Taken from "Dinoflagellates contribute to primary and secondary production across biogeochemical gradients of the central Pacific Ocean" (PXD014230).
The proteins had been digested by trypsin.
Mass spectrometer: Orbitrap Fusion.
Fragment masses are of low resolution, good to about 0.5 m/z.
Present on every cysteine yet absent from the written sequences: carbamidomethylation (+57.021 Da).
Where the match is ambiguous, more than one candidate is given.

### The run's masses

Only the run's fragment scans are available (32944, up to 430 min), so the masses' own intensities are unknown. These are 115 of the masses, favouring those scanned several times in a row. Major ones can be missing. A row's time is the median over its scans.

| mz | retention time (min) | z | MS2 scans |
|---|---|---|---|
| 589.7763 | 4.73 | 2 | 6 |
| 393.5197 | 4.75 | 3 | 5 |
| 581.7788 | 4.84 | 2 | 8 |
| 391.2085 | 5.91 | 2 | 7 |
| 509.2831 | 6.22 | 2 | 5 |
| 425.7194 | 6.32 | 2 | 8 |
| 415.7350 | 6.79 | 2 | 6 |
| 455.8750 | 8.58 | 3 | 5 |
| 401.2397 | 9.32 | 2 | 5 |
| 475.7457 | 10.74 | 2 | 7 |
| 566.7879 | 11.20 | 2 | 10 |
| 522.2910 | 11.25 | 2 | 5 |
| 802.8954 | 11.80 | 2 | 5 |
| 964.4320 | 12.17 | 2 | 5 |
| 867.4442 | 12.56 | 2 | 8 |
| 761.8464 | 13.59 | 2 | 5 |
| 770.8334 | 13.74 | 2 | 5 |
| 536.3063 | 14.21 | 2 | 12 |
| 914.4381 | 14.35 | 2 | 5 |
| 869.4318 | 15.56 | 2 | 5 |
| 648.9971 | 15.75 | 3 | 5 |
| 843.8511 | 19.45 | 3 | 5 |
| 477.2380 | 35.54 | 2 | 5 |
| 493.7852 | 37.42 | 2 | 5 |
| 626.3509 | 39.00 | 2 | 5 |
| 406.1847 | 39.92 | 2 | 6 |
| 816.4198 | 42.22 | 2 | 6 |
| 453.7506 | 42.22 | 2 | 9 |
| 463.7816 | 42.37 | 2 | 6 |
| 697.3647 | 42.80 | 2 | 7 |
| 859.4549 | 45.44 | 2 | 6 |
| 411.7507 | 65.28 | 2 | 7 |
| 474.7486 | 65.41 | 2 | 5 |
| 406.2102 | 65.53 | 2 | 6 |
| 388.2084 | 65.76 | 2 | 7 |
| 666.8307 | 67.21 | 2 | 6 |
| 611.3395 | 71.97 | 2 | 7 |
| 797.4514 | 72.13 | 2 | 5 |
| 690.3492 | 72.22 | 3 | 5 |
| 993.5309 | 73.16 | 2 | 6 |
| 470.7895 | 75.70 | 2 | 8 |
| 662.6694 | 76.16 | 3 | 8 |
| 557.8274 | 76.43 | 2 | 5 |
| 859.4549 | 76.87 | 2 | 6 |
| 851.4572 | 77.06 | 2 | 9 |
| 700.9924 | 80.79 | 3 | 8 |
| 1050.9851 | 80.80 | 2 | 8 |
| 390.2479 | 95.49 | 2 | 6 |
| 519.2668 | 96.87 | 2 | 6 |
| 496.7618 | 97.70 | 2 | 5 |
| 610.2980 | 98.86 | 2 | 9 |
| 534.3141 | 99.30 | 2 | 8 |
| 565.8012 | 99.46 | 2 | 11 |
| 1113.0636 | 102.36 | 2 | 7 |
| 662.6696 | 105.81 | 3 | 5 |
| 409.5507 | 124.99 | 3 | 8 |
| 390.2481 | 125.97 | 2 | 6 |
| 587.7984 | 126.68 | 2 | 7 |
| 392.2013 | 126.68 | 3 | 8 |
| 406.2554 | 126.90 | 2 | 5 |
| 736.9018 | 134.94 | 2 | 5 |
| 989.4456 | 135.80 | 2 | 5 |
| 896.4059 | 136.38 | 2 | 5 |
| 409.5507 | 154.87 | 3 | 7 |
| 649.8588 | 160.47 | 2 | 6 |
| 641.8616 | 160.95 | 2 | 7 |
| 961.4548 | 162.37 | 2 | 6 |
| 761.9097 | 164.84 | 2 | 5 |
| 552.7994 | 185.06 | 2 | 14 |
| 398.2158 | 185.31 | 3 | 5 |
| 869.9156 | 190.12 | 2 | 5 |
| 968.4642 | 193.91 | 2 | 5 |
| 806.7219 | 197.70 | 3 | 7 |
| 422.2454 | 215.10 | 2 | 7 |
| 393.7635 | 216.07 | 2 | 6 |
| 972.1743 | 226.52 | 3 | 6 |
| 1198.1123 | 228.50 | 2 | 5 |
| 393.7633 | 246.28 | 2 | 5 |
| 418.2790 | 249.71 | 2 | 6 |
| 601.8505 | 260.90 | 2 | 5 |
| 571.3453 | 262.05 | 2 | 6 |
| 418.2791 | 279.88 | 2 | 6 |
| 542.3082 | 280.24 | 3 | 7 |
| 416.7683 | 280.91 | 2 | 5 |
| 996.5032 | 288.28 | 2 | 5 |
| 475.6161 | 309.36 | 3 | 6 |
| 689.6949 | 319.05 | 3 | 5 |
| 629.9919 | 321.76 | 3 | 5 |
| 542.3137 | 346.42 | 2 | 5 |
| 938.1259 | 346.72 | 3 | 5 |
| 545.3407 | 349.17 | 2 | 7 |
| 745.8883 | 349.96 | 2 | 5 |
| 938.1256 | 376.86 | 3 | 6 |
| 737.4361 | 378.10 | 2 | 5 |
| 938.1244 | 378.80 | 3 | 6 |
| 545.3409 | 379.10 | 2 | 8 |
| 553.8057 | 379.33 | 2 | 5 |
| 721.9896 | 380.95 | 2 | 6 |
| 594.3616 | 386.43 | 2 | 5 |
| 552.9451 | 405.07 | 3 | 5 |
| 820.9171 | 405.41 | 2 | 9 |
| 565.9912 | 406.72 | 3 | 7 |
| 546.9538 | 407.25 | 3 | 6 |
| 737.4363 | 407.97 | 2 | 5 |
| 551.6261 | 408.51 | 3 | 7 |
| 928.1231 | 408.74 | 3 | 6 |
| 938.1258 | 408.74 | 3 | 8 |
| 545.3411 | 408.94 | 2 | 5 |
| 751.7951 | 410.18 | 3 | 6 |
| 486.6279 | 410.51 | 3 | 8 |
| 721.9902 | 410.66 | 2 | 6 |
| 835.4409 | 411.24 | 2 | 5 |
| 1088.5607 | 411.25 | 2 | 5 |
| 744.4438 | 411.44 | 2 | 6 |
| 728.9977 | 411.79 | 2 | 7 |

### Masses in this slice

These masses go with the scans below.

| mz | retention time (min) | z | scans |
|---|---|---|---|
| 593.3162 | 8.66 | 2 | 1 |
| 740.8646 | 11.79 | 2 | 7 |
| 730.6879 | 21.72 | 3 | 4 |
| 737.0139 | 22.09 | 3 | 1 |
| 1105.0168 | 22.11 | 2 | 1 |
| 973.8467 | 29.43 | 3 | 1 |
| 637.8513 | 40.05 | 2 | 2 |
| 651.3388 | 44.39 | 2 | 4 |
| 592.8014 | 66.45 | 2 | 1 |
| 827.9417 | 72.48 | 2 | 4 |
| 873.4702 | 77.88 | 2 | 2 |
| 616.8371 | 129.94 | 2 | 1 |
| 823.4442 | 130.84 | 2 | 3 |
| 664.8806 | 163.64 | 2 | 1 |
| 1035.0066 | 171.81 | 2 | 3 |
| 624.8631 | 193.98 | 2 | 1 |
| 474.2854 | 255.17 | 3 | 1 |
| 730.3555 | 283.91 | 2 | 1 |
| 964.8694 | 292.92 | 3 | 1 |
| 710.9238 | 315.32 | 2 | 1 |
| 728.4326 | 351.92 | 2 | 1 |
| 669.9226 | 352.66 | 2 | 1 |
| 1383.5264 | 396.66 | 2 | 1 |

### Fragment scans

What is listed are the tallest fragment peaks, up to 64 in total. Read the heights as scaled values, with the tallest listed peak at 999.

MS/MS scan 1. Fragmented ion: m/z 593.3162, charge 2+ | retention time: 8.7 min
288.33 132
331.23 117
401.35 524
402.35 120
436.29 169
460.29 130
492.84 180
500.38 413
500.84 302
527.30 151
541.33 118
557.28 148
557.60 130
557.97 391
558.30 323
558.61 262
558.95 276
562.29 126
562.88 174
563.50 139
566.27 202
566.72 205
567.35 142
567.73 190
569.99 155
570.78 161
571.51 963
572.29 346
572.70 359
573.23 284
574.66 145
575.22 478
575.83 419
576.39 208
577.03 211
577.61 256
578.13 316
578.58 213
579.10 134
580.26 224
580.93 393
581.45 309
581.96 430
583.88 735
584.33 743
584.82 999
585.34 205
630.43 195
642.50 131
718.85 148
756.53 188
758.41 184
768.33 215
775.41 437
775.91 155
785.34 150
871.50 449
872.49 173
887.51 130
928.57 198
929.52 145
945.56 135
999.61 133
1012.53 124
Proposed peptide: GEAGDNAGLLLR
Posterior probability: 0.99
Fragment matches: 288.33 (y2) | 401.35 (y3) | 402.35 (y3 13C) | 436.29 (y8++) | 500.38 (y10++) | 527.30 (b6-NH3) | 571.51 (y5) | 584.33 (precursor-H2O++) | 642.50 (y6) | 756.53 (y7) | 768.33 (b9-NH3) | 785.34 (b9) | 871.50 (y8) | 872.49 (y8 13C) | 928.57 (y9) | 929.52 (y9 13C) | 999.61 (y10)

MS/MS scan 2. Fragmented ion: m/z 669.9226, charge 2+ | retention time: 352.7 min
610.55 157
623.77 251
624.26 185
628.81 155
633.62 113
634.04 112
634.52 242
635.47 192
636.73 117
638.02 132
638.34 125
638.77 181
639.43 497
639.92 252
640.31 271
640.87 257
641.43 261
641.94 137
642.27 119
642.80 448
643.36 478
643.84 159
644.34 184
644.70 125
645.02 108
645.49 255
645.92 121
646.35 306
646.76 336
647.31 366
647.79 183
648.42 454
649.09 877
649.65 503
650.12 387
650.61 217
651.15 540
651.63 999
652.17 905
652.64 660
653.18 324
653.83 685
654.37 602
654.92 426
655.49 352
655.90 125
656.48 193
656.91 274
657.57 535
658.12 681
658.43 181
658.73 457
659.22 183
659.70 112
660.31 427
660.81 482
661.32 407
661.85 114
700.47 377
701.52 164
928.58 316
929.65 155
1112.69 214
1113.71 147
Proposed peptide: LIALDLGALIAGAK
Posterior probability: 0.90
Fragment matches: 639.43 (b6) | 643.36 (y7) | 660.81 (precursor-H2O++) | 700.47 (y8) | 701.52 (y8 13C) | 928.58 (y10) | 929.65 (y10 13C) | 1112.69 (y12) | 1113.71 (y12 13C)

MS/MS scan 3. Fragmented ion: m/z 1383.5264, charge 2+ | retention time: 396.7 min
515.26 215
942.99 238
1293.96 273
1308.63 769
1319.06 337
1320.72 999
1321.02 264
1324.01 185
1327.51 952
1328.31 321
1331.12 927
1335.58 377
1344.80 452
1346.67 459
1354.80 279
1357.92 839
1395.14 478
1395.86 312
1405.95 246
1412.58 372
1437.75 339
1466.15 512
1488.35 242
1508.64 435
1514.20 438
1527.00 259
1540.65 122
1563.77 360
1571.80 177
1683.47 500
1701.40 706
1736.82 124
Proposed peptide: no peptide assigned

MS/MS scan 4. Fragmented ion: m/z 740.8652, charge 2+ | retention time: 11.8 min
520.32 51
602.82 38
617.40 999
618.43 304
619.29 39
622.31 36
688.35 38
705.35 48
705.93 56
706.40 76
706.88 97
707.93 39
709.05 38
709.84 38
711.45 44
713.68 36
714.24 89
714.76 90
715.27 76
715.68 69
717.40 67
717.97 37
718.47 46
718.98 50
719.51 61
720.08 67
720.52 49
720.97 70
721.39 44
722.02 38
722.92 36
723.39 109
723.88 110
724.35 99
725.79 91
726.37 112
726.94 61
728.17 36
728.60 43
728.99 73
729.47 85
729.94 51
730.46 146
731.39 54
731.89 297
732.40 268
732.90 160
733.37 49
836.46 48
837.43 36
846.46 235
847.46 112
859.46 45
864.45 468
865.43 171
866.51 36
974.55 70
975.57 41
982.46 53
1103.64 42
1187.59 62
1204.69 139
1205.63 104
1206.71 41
Proposed peptide: LYTEDELPPEFK
Posterior probability: 0.98
Fragment matches: 520.32 (y4) | 617.40 (y5) | 618.43 (y5 13C) | 622.31 (b5) | 723.39 (a6) | 730.46 (y6) | 731.39 (y6 13C) | 731.89 (precursor-H2O++) | 846.46 (b7-H2O) | 847.46 (b7-H2O 13C) | 859.46 (y7) | 864.45 (b7) | 865.43 (b7 13C) | 974.55 (y8) | 975.57 (y8 13C) | 1103.64 (y9) | 1204.69 (y10) | 1205.63 (y10 13C)

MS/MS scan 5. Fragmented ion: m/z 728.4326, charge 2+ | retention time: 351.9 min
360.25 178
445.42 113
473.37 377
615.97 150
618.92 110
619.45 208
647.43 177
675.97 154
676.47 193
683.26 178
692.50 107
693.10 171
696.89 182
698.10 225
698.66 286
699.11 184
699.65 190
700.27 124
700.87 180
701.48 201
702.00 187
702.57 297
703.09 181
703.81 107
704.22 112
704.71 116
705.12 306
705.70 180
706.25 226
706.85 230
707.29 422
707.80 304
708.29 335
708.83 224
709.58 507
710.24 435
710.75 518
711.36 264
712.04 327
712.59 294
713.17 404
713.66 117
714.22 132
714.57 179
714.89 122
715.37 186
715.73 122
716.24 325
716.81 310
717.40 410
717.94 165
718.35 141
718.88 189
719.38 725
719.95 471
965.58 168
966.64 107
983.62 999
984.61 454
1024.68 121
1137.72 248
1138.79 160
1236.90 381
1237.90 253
Proposed peptide: LVFIPINNIIVGGS
Posterior probability: 0.90
Fragment matches: 360.25 (b3) | 445.42 (a4) | 473.37 (b4) | 719.38 (precursor-H2O++) | 965.58 (y10-H2O) | 966.64 (y10-H2O 13C) | 983.62 (y10) | 984.61 (y10 13C) | 1024.68 (b9) | 1137.72 (b10) | 1138.79 (b10 13C) | 1236.90 (b11) | 1237.90 (b11 13C)

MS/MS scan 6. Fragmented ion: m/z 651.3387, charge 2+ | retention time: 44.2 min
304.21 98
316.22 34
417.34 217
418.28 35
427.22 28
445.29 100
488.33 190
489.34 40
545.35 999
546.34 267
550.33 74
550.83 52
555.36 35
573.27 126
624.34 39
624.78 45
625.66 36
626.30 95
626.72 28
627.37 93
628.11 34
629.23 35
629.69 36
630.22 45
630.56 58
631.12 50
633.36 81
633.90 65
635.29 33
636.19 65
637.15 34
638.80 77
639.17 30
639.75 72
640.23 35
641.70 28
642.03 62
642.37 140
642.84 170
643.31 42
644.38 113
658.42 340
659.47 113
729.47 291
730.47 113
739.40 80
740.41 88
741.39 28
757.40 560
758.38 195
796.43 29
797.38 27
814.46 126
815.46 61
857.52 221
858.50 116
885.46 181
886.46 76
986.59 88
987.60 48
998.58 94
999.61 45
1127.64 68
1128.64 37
Proposed peptide: DSLEAGGVGLVER
Posterior probability: 0.90
Fragment matches: 304.21 (y2) | 316.22 (b3) | 417.34 (a4) | 427.22 (b4-H2O) | 445.29 (b4) | 488.33 (a5) | 545.35 (a6) | 550.33 (y11++) | 573.27 (b6) | 630.22 (b7) | 642.37 (precursor-H2O++) | 729.47 (y7) | 730.47 (y7 13C) | 857.52 (y9) | 858.50 (y9 13C) | 986.59 (y10) | 987.60 (y10 13C) | 998.58 (b11) | 999.61 (b11 13C) | 1127.64 (b12) | 1128.64 (b12 13C)

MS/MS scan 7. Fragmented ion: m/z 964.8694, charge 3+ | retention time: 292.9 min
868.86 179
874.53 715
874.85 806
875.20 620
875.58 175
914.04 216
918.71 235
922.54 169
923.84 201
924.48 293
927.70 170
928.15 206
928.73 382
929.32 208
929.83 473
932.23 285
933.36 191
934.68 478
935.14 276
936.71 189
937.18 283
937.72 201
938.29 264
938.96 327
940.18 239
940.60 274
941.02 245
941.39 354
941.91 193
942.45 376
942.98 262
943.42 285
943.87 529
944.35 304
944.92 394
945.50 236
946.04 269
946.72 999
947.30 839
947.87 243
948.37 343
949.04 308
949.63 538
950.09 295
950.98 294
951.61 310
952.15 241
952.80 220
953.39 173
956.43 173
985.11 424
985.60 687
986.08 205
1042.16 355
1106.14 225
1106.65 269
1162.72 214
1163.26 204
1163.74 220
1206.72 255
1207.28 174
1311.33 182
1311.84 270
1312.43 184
Proposed peptide: TGLPLSLELGPGILDGIYDGIQRPLER
Posterior probability: 0.50
Next best: none of these, 0.50
Fragment matches: 924.48 (b9) | 956.43 (y17++) | 985.11 (y18++) | 1106.14 (y20++) | 1162.72 (y21++) | 1311.33 (y24++)

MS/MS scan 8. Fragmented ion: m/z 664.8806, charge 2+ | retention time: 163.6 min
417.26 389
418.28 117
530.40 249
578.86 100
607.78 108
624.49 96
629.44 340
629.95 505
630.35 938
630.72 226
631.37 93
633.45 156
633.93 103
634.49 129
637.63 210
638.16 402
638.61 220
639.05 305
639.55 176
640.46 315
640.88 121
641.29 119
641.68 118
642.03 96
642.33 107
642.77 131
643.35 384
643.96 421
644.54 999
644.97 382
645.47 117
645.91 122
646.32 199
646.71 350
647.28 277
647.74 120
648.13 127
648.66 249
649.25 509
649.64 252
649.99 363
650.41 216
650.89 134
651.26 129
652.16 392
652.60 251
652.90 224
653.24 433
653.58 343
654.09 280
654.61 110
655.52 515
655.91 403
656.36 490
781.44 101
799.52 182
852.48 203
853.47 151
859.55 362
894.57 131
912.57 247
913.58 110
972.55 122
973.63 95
Proposed peptide: TAIALDTILNQR
Posterior probability: 0.45
Next best: TAIAIDTILNQR, 0.45
Mass alone cannot separate the I and L versions.
Fragment matches for the first candidate: 417.26 (y3) | 418.28 (y3 13C) | 530.40 (y4) | 643.35 (y5) | 655.91 (precursor-H2O++) | 781.44 (b8-H2O) | 799.52 (b8) | 859.55 (y7) | 894.57 (b9-H2O) | 912.57 (b9) | 913.58 (b9 13C) | 972.55 (y8) | 973.63 (y8 13C)

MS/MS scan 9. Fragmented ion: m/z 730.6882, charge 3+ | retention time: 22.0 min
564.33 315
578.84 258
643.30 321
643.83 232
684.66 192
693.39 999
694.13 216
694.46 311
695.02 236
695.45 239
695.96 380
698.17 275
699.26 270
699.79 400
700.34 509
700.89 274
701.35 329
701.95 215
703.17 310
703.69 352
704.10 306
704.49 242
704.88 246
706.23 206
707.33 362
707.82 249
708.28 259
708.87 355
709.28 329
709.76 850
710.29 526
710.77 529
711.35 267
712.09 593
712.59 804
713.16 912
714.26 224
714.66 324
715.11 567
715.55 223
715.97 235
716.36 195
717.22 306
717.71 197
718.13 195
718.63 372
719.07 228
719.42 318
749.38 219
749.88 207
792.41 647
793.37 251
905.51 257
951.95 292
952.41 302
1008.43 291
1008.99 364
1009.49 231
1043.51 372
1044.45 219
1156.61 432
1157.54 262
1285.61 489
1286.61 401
Proposed peptide: VDQVDDEELIELVEM[+15.9949]EIR
Posterior probability: 0.90
Fragment matches: 564.33 (y4) | 578.84 (b10++) | 643.30 (b11++) | 693.39 (y5) | 699.79 (b12++) | 749.38 (b13++) | 792.41 (y6) | 793.37 (y6 13C) | 905.51 (y7) | 952.41 (b16++) | 1008.43 (b17++) | 1043.51 (b9) | 1044.45 (b9 13C) | 1156.61 (b10) | 1157.54 (b10 13C) | 1285.61 (b11) | 1286.61 (b11 13C)

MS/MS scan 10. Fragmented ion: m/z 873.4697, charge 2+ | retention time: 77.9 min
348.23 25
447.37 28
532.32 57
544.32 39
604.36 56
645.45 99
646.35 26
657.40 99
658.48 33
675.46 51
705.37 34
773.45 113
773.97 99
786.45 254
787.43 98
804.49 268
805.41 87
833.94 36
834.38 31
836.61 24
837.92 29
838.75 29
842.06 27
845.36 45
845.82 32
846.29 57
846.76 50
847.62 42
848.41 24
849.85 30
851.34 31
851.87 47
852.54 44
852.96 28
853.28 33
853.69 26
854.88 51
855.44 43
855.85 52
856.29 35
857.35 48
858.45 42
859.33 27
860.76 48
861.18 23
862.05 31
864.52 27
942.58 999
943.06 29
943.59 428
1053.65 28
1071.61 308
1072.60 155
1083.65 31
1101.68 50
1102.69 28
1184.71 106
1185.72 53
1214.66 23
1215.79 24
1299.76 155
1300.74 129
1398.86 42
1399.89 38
Proposed peptide: SVFLDLEPTVIDEIR
Posterior probability: 0.99
Fragment matches: 447.37 (b4) | 532.32 (y4) | 544.32 (b5-H2O) | 645.45 (y5) | 646.35 (y5 13C) | 657.40 (b6-H2O) | 658.48 (b6-H2O 13C) | 675.46 (b6) | 786.45 (b7-H2O) | 787.43 (b7-H2O 13C) | 804.49 (b7) | 805.41 (b7 13C) | 864.52 (precursor-H2O++) | 942.58 (y8) | 1053.65 (y9-H2O) | 1071.61 (y9) | 1072.60 (y9 13C) | 1083.65 (b10-H2O) | 1101.68 (b10) | 1102.69 (b10 13C) | 1184.71 (y10) | 1185.72 (y10 13C) | 1214.66 (b11) | 1299.76 (y11) | 1300.74 (y11 13C)

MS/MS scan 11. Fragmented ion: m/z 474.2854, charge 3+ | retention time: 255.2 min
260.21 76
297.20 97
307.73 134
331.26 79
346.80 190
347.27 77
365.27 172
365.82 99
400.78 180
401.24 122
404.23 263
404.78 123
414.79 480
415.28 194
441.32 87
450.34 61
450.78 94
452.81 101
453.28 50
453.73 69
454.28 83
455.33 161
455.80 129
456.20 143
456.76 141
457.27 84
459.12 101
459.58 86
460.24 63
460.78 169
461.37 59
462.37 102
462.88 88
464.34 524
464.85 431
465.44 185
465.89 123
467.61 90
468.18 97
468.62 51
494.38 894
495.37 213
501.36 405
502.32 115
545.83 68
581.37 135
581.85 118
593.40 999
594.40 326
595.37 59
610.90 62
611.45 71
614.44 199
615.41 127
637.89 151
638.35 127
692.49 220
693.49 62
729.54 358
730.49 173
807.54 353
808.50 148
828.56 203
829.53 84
Proposed peptide: KTVTALDVVYALK
Posterior probability: 0.99
Fragment matches: 260.21 (y2) | 307.73 (b6++) | 331.26 (y3) | 346.80 (y6++) | 365.27 (b7++) | 404.23 (y7++) | 414.79 (b8++) | 460.78 (y8++) | 464.34 (b9++) | 494.38 (y4) | 495.37 (y4 13C) | 501.36 (b5) | 502.32 (b5 13C) | 545.83 (b10++) | 581.37 (b11++) | 593.40 (y5) | 594.40 (y5 13C) | 614.44 (b6) | 637.89 (b12++ or y12-H2O++) | 692.49 (y6) | 693.49 (y6 13C) | 729.54 (b7) | 730.49 (b7 13C) | 807.54 (y7) | 808.50 (y7 13C) | 828.56 (b8) | 829.53 (b8 13C)

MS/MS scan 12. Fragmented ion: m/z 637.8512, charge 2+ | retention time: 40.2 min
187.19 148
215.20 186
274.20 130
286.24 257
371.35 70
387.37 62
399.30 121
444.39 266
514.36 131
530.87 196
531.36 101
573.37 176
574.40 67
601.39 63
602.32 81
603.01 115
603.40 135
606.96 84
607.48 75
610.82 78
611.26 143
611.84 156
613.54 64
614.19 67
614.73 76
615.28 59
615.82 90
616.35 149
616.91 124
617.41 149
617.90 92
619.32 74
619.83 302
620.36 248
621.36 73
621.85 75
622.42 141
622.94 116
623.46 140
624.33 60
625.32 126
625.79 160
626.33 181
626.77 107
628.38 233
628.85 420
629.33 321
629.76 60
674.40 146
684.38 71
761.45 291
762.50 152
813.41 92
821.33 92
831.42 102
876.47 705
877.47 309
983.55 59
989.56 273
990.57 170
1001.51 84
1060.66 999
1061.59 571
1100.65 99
Proposed peptide: TIALDSTEGLVR
Posterior probability: 0.99
Fragment matches: 187.19 (a2) | 215.20 (b2) | 274.20 (y2) | 286.24 (b3) | 371.35 (a4) | 387.37 (y3) | 399.30 (b4) | 444.39 (y4) | 514.36 (b5) | 530.87 (y10++) | 573.37 (y5) | 574.40 (y5 13C) | 601.39 (b6) | 628.85 (precursor-H2O++) | 674.40 (y6) | 684.38 (b7-H2O) | 761.45 (y7) | 762.50 (y7 13C) | 813.41 (b8-H2O) | 831.42 (b8) | 876.47 (y8) | 877.47 (y8 13C) | 983.55 (b10-H2O) | 989.56 (y9) | 990.57 (y9 13C) | 1001.51 (b10) | 1060.66 (y10) | 1061.59 (y10 13C) | 1100.65 (b11)

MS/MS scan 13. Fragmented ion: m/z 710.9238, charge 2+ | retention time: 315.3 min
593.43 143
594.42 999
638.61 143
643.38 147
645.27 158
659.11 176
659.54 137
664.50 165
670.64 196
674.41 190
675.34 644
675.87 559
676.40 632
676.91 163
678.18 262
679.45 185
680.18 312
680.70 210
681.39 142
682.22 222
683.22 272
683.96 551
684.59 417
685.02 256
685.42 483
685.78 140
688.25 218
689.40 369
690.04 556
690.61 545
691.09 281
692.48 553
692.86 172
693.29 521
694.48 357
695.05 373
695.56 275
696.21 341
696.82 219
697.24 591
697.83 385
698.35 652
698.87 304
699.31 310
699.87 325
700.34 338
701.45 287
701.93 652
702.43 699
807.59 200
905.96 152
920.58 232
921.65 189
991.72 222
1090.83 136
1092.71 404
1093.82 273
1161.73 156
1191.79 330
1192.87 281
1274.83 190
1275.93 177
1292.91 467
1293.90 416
The same neutral mass as scan 11, in a different charge state, but 60 min later. Recurring here: scan 11's y5, y6 and y7.
Proposed peptide: KTVTALDVVYALK
Posterior probability: 0.99
Fragment matches: 593.43 (y5) | 692.48 (y6) | 701.93 (precursor-H2O++) | 807.59 (y7) | 920.58 (y8) | 991.72 (y9) | 1090.83 (b10) | 1092.71 (y10) | 1093.82 (y10 13C) | 1161.73 (b11) | 1191.79 (y11) | 1192.87 (y11 13C) | 1274.83 (b12) | 1275.93 (b12 13C) | 1292.91 (y12) | 1293.90 (y12 13C)

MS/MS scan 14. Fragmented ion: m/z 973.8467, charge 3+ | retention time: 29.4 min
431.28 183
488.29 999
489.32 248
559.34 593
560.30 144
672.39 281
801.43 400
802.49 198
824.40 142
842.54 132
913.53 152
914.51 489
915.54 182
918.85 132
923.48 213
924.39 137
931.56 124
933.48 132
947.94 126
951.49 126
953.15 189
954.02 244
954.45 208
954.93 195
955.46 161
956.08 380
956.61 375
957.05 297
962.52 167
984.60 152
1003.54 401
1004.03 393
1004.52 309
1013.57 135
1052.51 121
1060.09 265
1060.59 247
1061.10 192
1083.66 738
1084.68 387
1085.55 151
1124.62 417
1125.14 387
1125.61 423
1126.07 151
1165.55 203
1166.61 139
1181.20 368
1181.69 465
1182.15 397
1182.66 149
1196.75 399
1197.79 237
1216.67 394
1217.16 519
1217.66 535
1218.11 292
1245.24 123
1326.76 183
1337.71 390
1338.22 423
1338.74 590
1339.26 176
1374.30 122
Proposed peptide: IGAGAPVYM[+15.9949]AAVLEYLAAEVLELAGNAAR
Posterior probability: 0.90
Fragment matches: 431.28 (y4) | 488.29 (y5) | 489.32 (y5 13C) | 559.34 (y6) | 560.30 (y6 13C) | 672.39 (y7) | 801.43 (y8) | 802.49 (y8 13C) | 914.51 (y9) | 915.54 (y9 13C) | 951.49 (y18++) | 954.02 (b19++) | 1003.54 (b20++) | 1013.57 (y10) | 1060.09 (b21++) | 1124.62 (b22++) | 1181.20 (b23++) | 1216.67 (b24++) | 1245.24 (b25++) | 1337.71 (b27++)

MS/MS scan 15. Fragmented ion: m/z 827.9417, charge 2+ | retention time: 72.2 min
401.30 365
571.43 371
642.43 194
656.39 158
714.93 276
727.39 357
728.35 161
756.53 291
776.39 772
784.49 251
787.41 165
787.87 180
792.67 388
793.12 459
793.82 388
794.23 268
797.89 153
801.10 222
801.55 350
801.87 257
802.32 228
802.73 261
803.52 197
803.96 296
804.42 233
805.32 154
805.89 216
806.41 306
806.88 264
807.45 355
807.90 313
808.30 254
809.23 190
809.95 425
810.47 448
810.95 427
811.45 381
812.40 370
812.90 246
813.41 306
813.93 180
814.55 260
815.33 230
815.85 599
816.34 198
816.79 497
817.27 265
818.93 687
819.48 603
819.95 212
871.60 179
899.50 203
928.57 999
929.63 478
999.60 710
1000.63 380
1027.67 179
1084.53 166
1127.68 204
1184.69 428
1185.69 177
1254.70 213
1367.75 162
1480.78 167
Relative to scan 1, the neutral mass is about 469.25 Da heavier. Shared peaks include scan 1's y3, y5, y6, y7, y8, y9 and y10. Moved by the same mass: scan 1's b9 to 1254.70 (b13 here).
Proposed peptide: LLDQGEAGDNAGLLLR
Posterior probability: 0.99
Fragment matches: 401.30 (y3) | 571.43 (y5) | 642.43 (y6) | 656.39 (b6) | 714.93 (y14++) | 727.39 (b7) | 728.35 (b7 13C) | 756.53 (y7) | 784.49 (b8) | 818.93 (precursor-H2O++) | 871.60 (y8) | 899.50 (b9) | 928.57 (y9) | 929.63 (y9 13C) | 999.60 (y10) | 1000.63 (y10 13C) | 1084.53 (b11) | 1185.69 (y12) | 1254.70 (b13) | 1367.75 (b14) | 1480.78 (b15)

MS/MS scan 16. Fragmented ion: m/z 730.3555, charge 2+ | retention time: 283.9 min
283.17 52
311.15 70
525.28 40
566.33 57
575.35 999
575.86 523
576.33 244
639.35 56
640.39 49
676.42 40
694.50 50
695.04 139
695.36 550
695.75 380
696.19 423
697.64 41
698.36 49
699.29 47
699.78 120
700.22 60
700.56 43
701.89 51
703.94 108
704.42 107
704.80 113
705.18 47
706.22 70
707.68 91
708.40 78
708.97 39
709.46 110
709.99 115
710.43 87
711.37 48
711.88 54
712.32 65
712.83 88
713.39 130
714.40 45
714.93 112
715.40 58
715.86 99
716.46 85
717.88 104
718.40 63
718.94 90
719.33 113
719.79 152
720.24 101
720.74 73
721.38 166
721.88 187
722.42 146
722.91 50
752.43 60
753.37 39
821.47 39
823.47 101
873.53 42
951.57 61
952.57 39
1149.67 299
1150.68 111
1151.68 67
Proposed peptide: YFPTQALNFACK
Posterior probability: 0.98
Fragment matches: 283.17 (a2) | 311.15 (b2) | 525.28 (y4) | 575.35 (y10++) | 639.35 (y5) | 708.40 (b6) | 721.38 (precursor-H2O++) | 752.43 (y6) | 821.47 (b7) | 823.47 (y7) | 951.57 (y8) | 952.57 (y8 13C) | 1149.67 (y10) | 1150.68 (y10 13C)

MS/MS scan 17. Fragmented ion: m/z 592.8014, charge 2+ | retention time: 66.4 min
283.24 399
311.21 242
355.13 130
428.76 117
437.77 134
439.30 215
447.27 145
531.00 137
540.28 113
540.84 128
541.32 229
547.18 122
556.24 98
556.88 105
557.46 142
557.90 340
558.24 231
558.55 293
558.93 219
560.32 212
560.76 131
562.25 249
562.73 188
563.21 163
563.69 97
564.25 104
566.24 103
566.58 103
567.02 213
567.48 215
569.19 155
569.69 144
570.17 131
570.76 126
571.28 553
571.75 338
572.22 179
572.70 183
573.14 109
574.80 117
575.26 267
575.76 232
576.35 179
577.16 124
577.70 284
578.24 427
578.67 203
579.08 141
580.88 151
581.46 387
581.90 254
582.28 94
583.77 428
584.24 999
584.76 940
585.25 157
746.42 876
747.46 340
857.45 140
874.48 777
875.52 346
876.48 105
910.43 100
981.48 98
Proposed peptide: FYQGEITAAGK
Posterior probability: 0.99
Fragment matches: 283.24 (a2) | 311.21 (b2) | 439.30 (b3) | 447.27 (y5) | 560.32 (y6) | 584.24 (precursor-H2O++) | 584.76 (precursor-NH3++) | 746.42 (y8) | 747.46 (y8 13C) | 874.48 (y9) | 875.52 (y9 13C) | 910.43 (b8) | 981.48 (b9)

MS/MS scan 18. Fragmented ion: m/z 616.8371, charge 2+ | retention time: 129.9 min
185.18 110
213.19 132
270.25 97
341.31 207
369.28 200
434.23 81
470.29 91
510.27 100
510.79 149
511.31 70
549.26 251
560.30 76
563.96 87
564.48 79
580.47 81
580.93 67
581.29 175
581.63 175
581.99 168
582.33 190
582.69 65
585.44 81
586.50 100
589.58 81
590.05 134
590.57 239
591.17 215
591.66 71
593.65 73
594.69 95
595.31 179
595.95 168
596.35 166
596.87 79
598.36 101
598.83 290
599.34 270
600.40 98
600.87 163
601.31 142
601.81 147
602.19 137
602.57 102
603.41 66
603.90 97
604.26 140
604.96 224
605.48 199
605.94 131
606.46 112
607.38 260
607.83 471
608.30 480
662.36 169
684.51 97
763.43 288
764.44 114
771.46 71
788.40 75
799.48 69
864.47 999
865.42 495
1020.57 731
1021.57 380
Proposed peptide: IVGVTTLDCVR
Posterior probability: 0.99
Fragment matches: 185.18 (a2) | 213.19 (b2) | 270.25 (b3) | 341.31 (a4) | 369.28 (b4) | 434.23 (y3) | 470.29 (b5) | 510.79 (y9++) | 549.26 (y4) | 560.30 (y10++) | 608.30 (precursor-H2O++) | 662.36 (y5) | 684.51 (b7) | 763.43 (y6) | 764.44 (y6 13C) | 771.46 (a8) | 799.48 (b8) | 864.47 (y7) | 865.42 (y7 13C) | 1020.57 (y9) | 1021.57 (y9 13C)

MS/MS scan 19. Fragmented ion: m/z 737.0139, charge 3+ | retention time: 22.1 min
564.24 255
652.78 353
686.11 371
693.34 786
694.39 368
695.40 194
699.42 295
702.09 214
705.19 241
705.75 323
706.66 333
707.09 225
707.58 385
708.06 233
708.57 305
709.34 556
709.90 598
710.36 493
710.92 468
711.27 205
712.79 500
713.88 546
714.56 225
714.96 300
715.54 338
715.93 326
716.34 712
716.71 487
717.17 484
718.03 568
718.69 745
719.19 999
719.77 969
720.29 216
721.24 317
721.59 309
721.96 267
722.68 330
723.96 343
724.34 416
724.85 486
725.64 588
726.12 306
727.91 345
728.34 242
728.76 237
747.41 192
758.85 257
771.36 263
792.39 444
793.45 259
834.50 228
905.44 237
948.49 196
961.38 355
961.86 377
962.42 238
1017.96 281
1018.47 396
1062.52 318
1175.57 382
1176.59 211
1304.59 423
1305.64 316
Proposed peptide: VDM[+15.9949]VDDEELLELVEM[+15.9949]EIR
Posterior probability: 0.90
Fragment matches: 564.24 (y4) | 652.78 (b11++) | 693.34 (y5) | 694.39 (y5 13C) | 709.34 (b12++) | 758.85 (b13++) | 792.39 (y6) | 793.45 (y6 13C) | 905.44 (y7) | 961.86 (b16++) | 1017.96 (b17++) | 1062.52 (b9) | 1175.57 (b10) | 1176.59 (b10 13C) | 1304.59 (b11) | 1305.64 (b11 13C)

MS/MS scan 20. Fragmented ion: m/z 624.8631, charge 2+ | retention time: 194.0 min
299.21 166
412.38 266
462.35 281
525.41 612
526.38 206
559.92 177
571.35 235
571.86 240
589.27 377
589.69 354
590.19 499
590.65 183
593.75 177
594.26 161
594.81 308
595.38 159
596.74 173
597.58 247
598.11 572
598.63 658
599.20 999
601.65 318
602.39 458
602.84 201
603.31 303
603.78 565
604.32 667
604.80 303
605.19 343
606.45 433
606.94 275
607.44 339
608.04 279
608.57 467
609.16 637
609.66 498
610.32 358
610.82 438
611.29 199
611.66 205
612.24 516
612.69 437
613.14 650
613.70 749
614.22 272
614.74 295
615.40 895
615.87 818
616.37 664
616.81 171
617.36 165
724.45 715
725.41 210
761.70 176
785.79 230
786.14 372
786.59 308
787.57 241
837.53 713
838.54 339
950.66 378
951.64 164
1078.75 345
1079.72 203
Proposed peptide: AVGALLVYDVTK
Posterior probability: 0.99
Fragment matches: 299.21 (b4) | 412.38 (b5) | 462.35 (y4) | 525.41 (b6) | 526.38 (b6 13C) | 589.69 (y11++) | 615.87 (precursor-H2O++) | 724.45 (y6) | 725.41 (y6 13C) | 837.53 (y7) | 838.54 (y7 13C) | 950.66 (y8) | 951.64 (y8 13C) | 1078.75 (y10) | 1079.72 (y10 13C)

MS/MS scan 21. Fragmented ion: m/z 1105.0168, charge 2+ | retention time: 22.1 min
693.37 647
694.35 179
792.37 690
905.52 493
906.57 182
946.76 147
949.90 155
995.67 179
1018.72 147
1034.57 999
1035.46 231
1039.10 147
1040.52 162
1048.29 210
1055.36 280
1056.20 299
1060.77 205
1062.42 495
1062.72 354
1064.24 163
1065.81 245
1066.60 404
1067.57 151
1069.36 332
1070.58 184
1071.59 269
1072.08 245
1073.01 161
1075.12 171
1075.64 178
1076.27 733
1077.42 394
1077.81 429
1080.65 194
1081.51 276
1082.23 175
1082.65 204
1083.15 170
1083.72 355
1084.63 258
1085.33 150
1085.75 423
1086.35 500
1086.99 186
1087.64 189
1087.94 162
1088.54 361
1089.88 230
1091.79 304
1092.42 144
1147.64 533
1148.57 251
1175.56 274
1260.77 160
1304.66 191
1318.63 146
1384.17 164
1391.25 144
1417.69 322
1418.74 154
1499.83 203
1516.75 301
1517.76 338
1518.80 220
Same neutral mass as scan 19, at another charge and at about the same time. Shared peaks include that scan's b9, b10, b11, y5, y6 and y7.
Proposed peptide: VDM[+15.9949]VDDEELLELVEM[+15.9949]EIR
Posterior probability: 0.90
Fragment matches: 693.37 (y5) | 694.35 (y5 13C) | 792.37 (y6) | 905.52 (y7) | 906.57 (y7 13C) | 1034.57 (y8) | 1035.46 (y8 13C) | 1062.42 (b9) | 1147.64 (y9) | 1148.57 (y9 13C) | 1175.56 (b10) | 1260.77 (y10) | 1304.66 (b11) | 1417.69 (b12) | 1418.74 (b12 13C) | 1516.75 (b13) | 1517.76 (b13 13C) | 1518.80 (y12)

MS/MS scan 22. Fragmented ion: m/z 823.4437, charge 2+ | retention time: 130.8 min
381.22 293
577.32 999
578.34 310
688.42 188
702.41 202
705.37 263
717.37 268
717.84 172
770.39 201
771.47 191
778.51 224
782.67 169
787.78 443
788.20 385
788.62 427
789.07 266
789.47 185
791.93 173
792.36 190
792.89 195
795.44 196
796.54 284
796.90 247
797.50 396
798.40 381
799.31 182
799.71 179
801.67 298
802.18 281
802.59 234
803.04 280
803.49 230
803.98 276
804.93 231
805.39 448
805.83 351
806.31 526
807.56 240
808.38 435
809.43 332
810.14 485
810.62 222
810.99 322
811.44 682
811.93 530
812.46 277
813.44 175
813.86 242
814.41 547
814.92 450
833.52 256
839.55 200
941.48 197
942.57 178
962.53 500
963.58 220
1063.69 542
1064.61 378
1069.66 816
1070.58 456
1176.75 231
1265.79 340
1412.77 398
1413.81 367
Proposed peptide: VLEQLTEQQPVFSK
Posterior probability: 0.99
Fragment matches: 381.22 (y3) | 577.32 (y5) | 578.34 (y5 13C) | 688.42 (y6-NH3) | 705.37 (y6) | 717.37 (y12++) | 795.44 (b7-H2O) | 796.54 (b7-NH3) | 814.41 (precursor-H2O++) | 833.52 (y7) | 941.48 (b8) | 962.53 (y8) | 963.58 (y8 13C) | 1063.69 (y9) | 1064.61 (y9 13C) | 1069.66 (b9) | 1070.58 (b9 13C) | 1176.75 (y10) | 1265.79 (b11) | 1412.77 (b12) | 1413.81 (b12 13C)

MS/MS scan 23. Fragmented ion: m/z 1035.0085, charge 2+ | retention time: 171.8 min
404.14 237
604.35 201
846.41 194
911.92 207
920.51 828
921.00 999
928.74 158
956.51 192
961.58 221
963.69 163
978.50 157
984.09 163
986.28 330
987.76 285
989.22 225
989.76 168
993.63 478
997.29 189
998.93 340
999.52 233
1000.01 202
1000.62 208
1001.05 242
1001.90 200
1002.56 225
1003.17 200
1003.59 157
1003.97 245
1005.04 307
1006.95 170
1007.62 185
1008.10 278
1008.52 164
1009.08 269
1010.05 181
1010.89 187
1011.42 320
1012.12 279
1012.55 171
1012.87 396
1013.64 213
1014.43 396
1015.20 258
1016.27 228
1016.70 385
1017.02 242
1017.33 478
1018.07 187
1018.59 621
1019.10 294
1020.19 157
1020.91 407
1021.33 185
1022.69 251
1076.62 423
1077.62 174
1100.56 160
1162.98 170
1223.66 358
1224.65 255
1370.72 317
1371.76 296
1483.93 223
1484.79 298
Proposed peptide: SAAPCVLFFDELDSIGTAR
Posterior probability: 0.80
Next best: none of these, 0.20
Fragment matches: 404.14 (y4) | 604.35 (y6) | 846.41 (b8) | 920.51 (y16++) | 961.58 (y9) | 993.63 (b9) | 1076.62 (y10) | 1077.62 (y10 13C) | 1223.66 (y11) | 1224.65 (y11 13C) | 1370.72 (y12) | 1371.76 (y12 13C) | 1483.93 (y13)

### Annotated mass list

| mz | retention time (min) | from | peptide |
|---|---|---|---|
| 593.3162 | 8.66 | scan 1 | GEAGDNAGLLLR |
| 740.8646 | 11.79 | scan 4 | LYTEDELPPEFK |
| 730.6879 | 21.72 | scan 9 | VDQVDDEELIELVEM[+15.9949]EIR |
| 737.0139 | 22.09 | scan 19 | VDM[+15.9949]VDDEELLELVEM[+15.9949]EIR |
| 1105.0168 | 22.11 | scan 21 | VDM[+15.9949]VDDEELLELVEM[+15.9949]EIR |
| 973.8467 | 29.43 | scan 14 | IGAGAPVYM[+15.9949]AAVLEYLAAEVLELAGNAAR |
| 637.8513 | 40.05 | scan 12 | TIALDSTEGLVR |
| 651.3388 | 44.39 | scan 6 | DSLEAGGVGLVER |
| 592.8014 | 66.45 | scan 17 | FYQGEITAAGK |
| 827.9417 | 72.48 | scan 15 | LLDQGEAGDNAGLLLR |
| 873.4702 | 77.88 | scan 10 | SVFLDLEPTVIDEIR |
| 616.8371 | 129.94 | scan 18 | IVGVTTLDCVR |
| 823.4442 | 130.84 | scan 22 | VLEQLTEQQPVFSK |
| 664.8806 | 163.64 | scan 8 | TAIALDTILNQR (I or L uncertain) |
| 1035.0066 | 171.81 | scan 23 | SAAPCVLFFDELDSIGTAR (uncertain) |
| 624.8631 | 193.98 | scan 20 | AVGALLVYDVTK |
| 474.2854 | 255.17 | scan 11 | KTVTALDVVYALK |
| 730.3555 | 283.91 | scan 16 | YFPTQALNFACK |
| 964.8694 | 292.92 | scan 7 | TGLPLSLELGPGILDGIYDGIQRPLER (only a guess) |
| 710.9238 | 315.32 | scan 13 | KTVTALDVVYALK |
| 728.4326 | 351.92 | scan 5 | LVFIPINNIIVGGS |
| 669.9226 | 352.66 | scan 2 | LIALDLGALIAGAK |
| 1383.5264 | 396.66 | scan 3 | no label |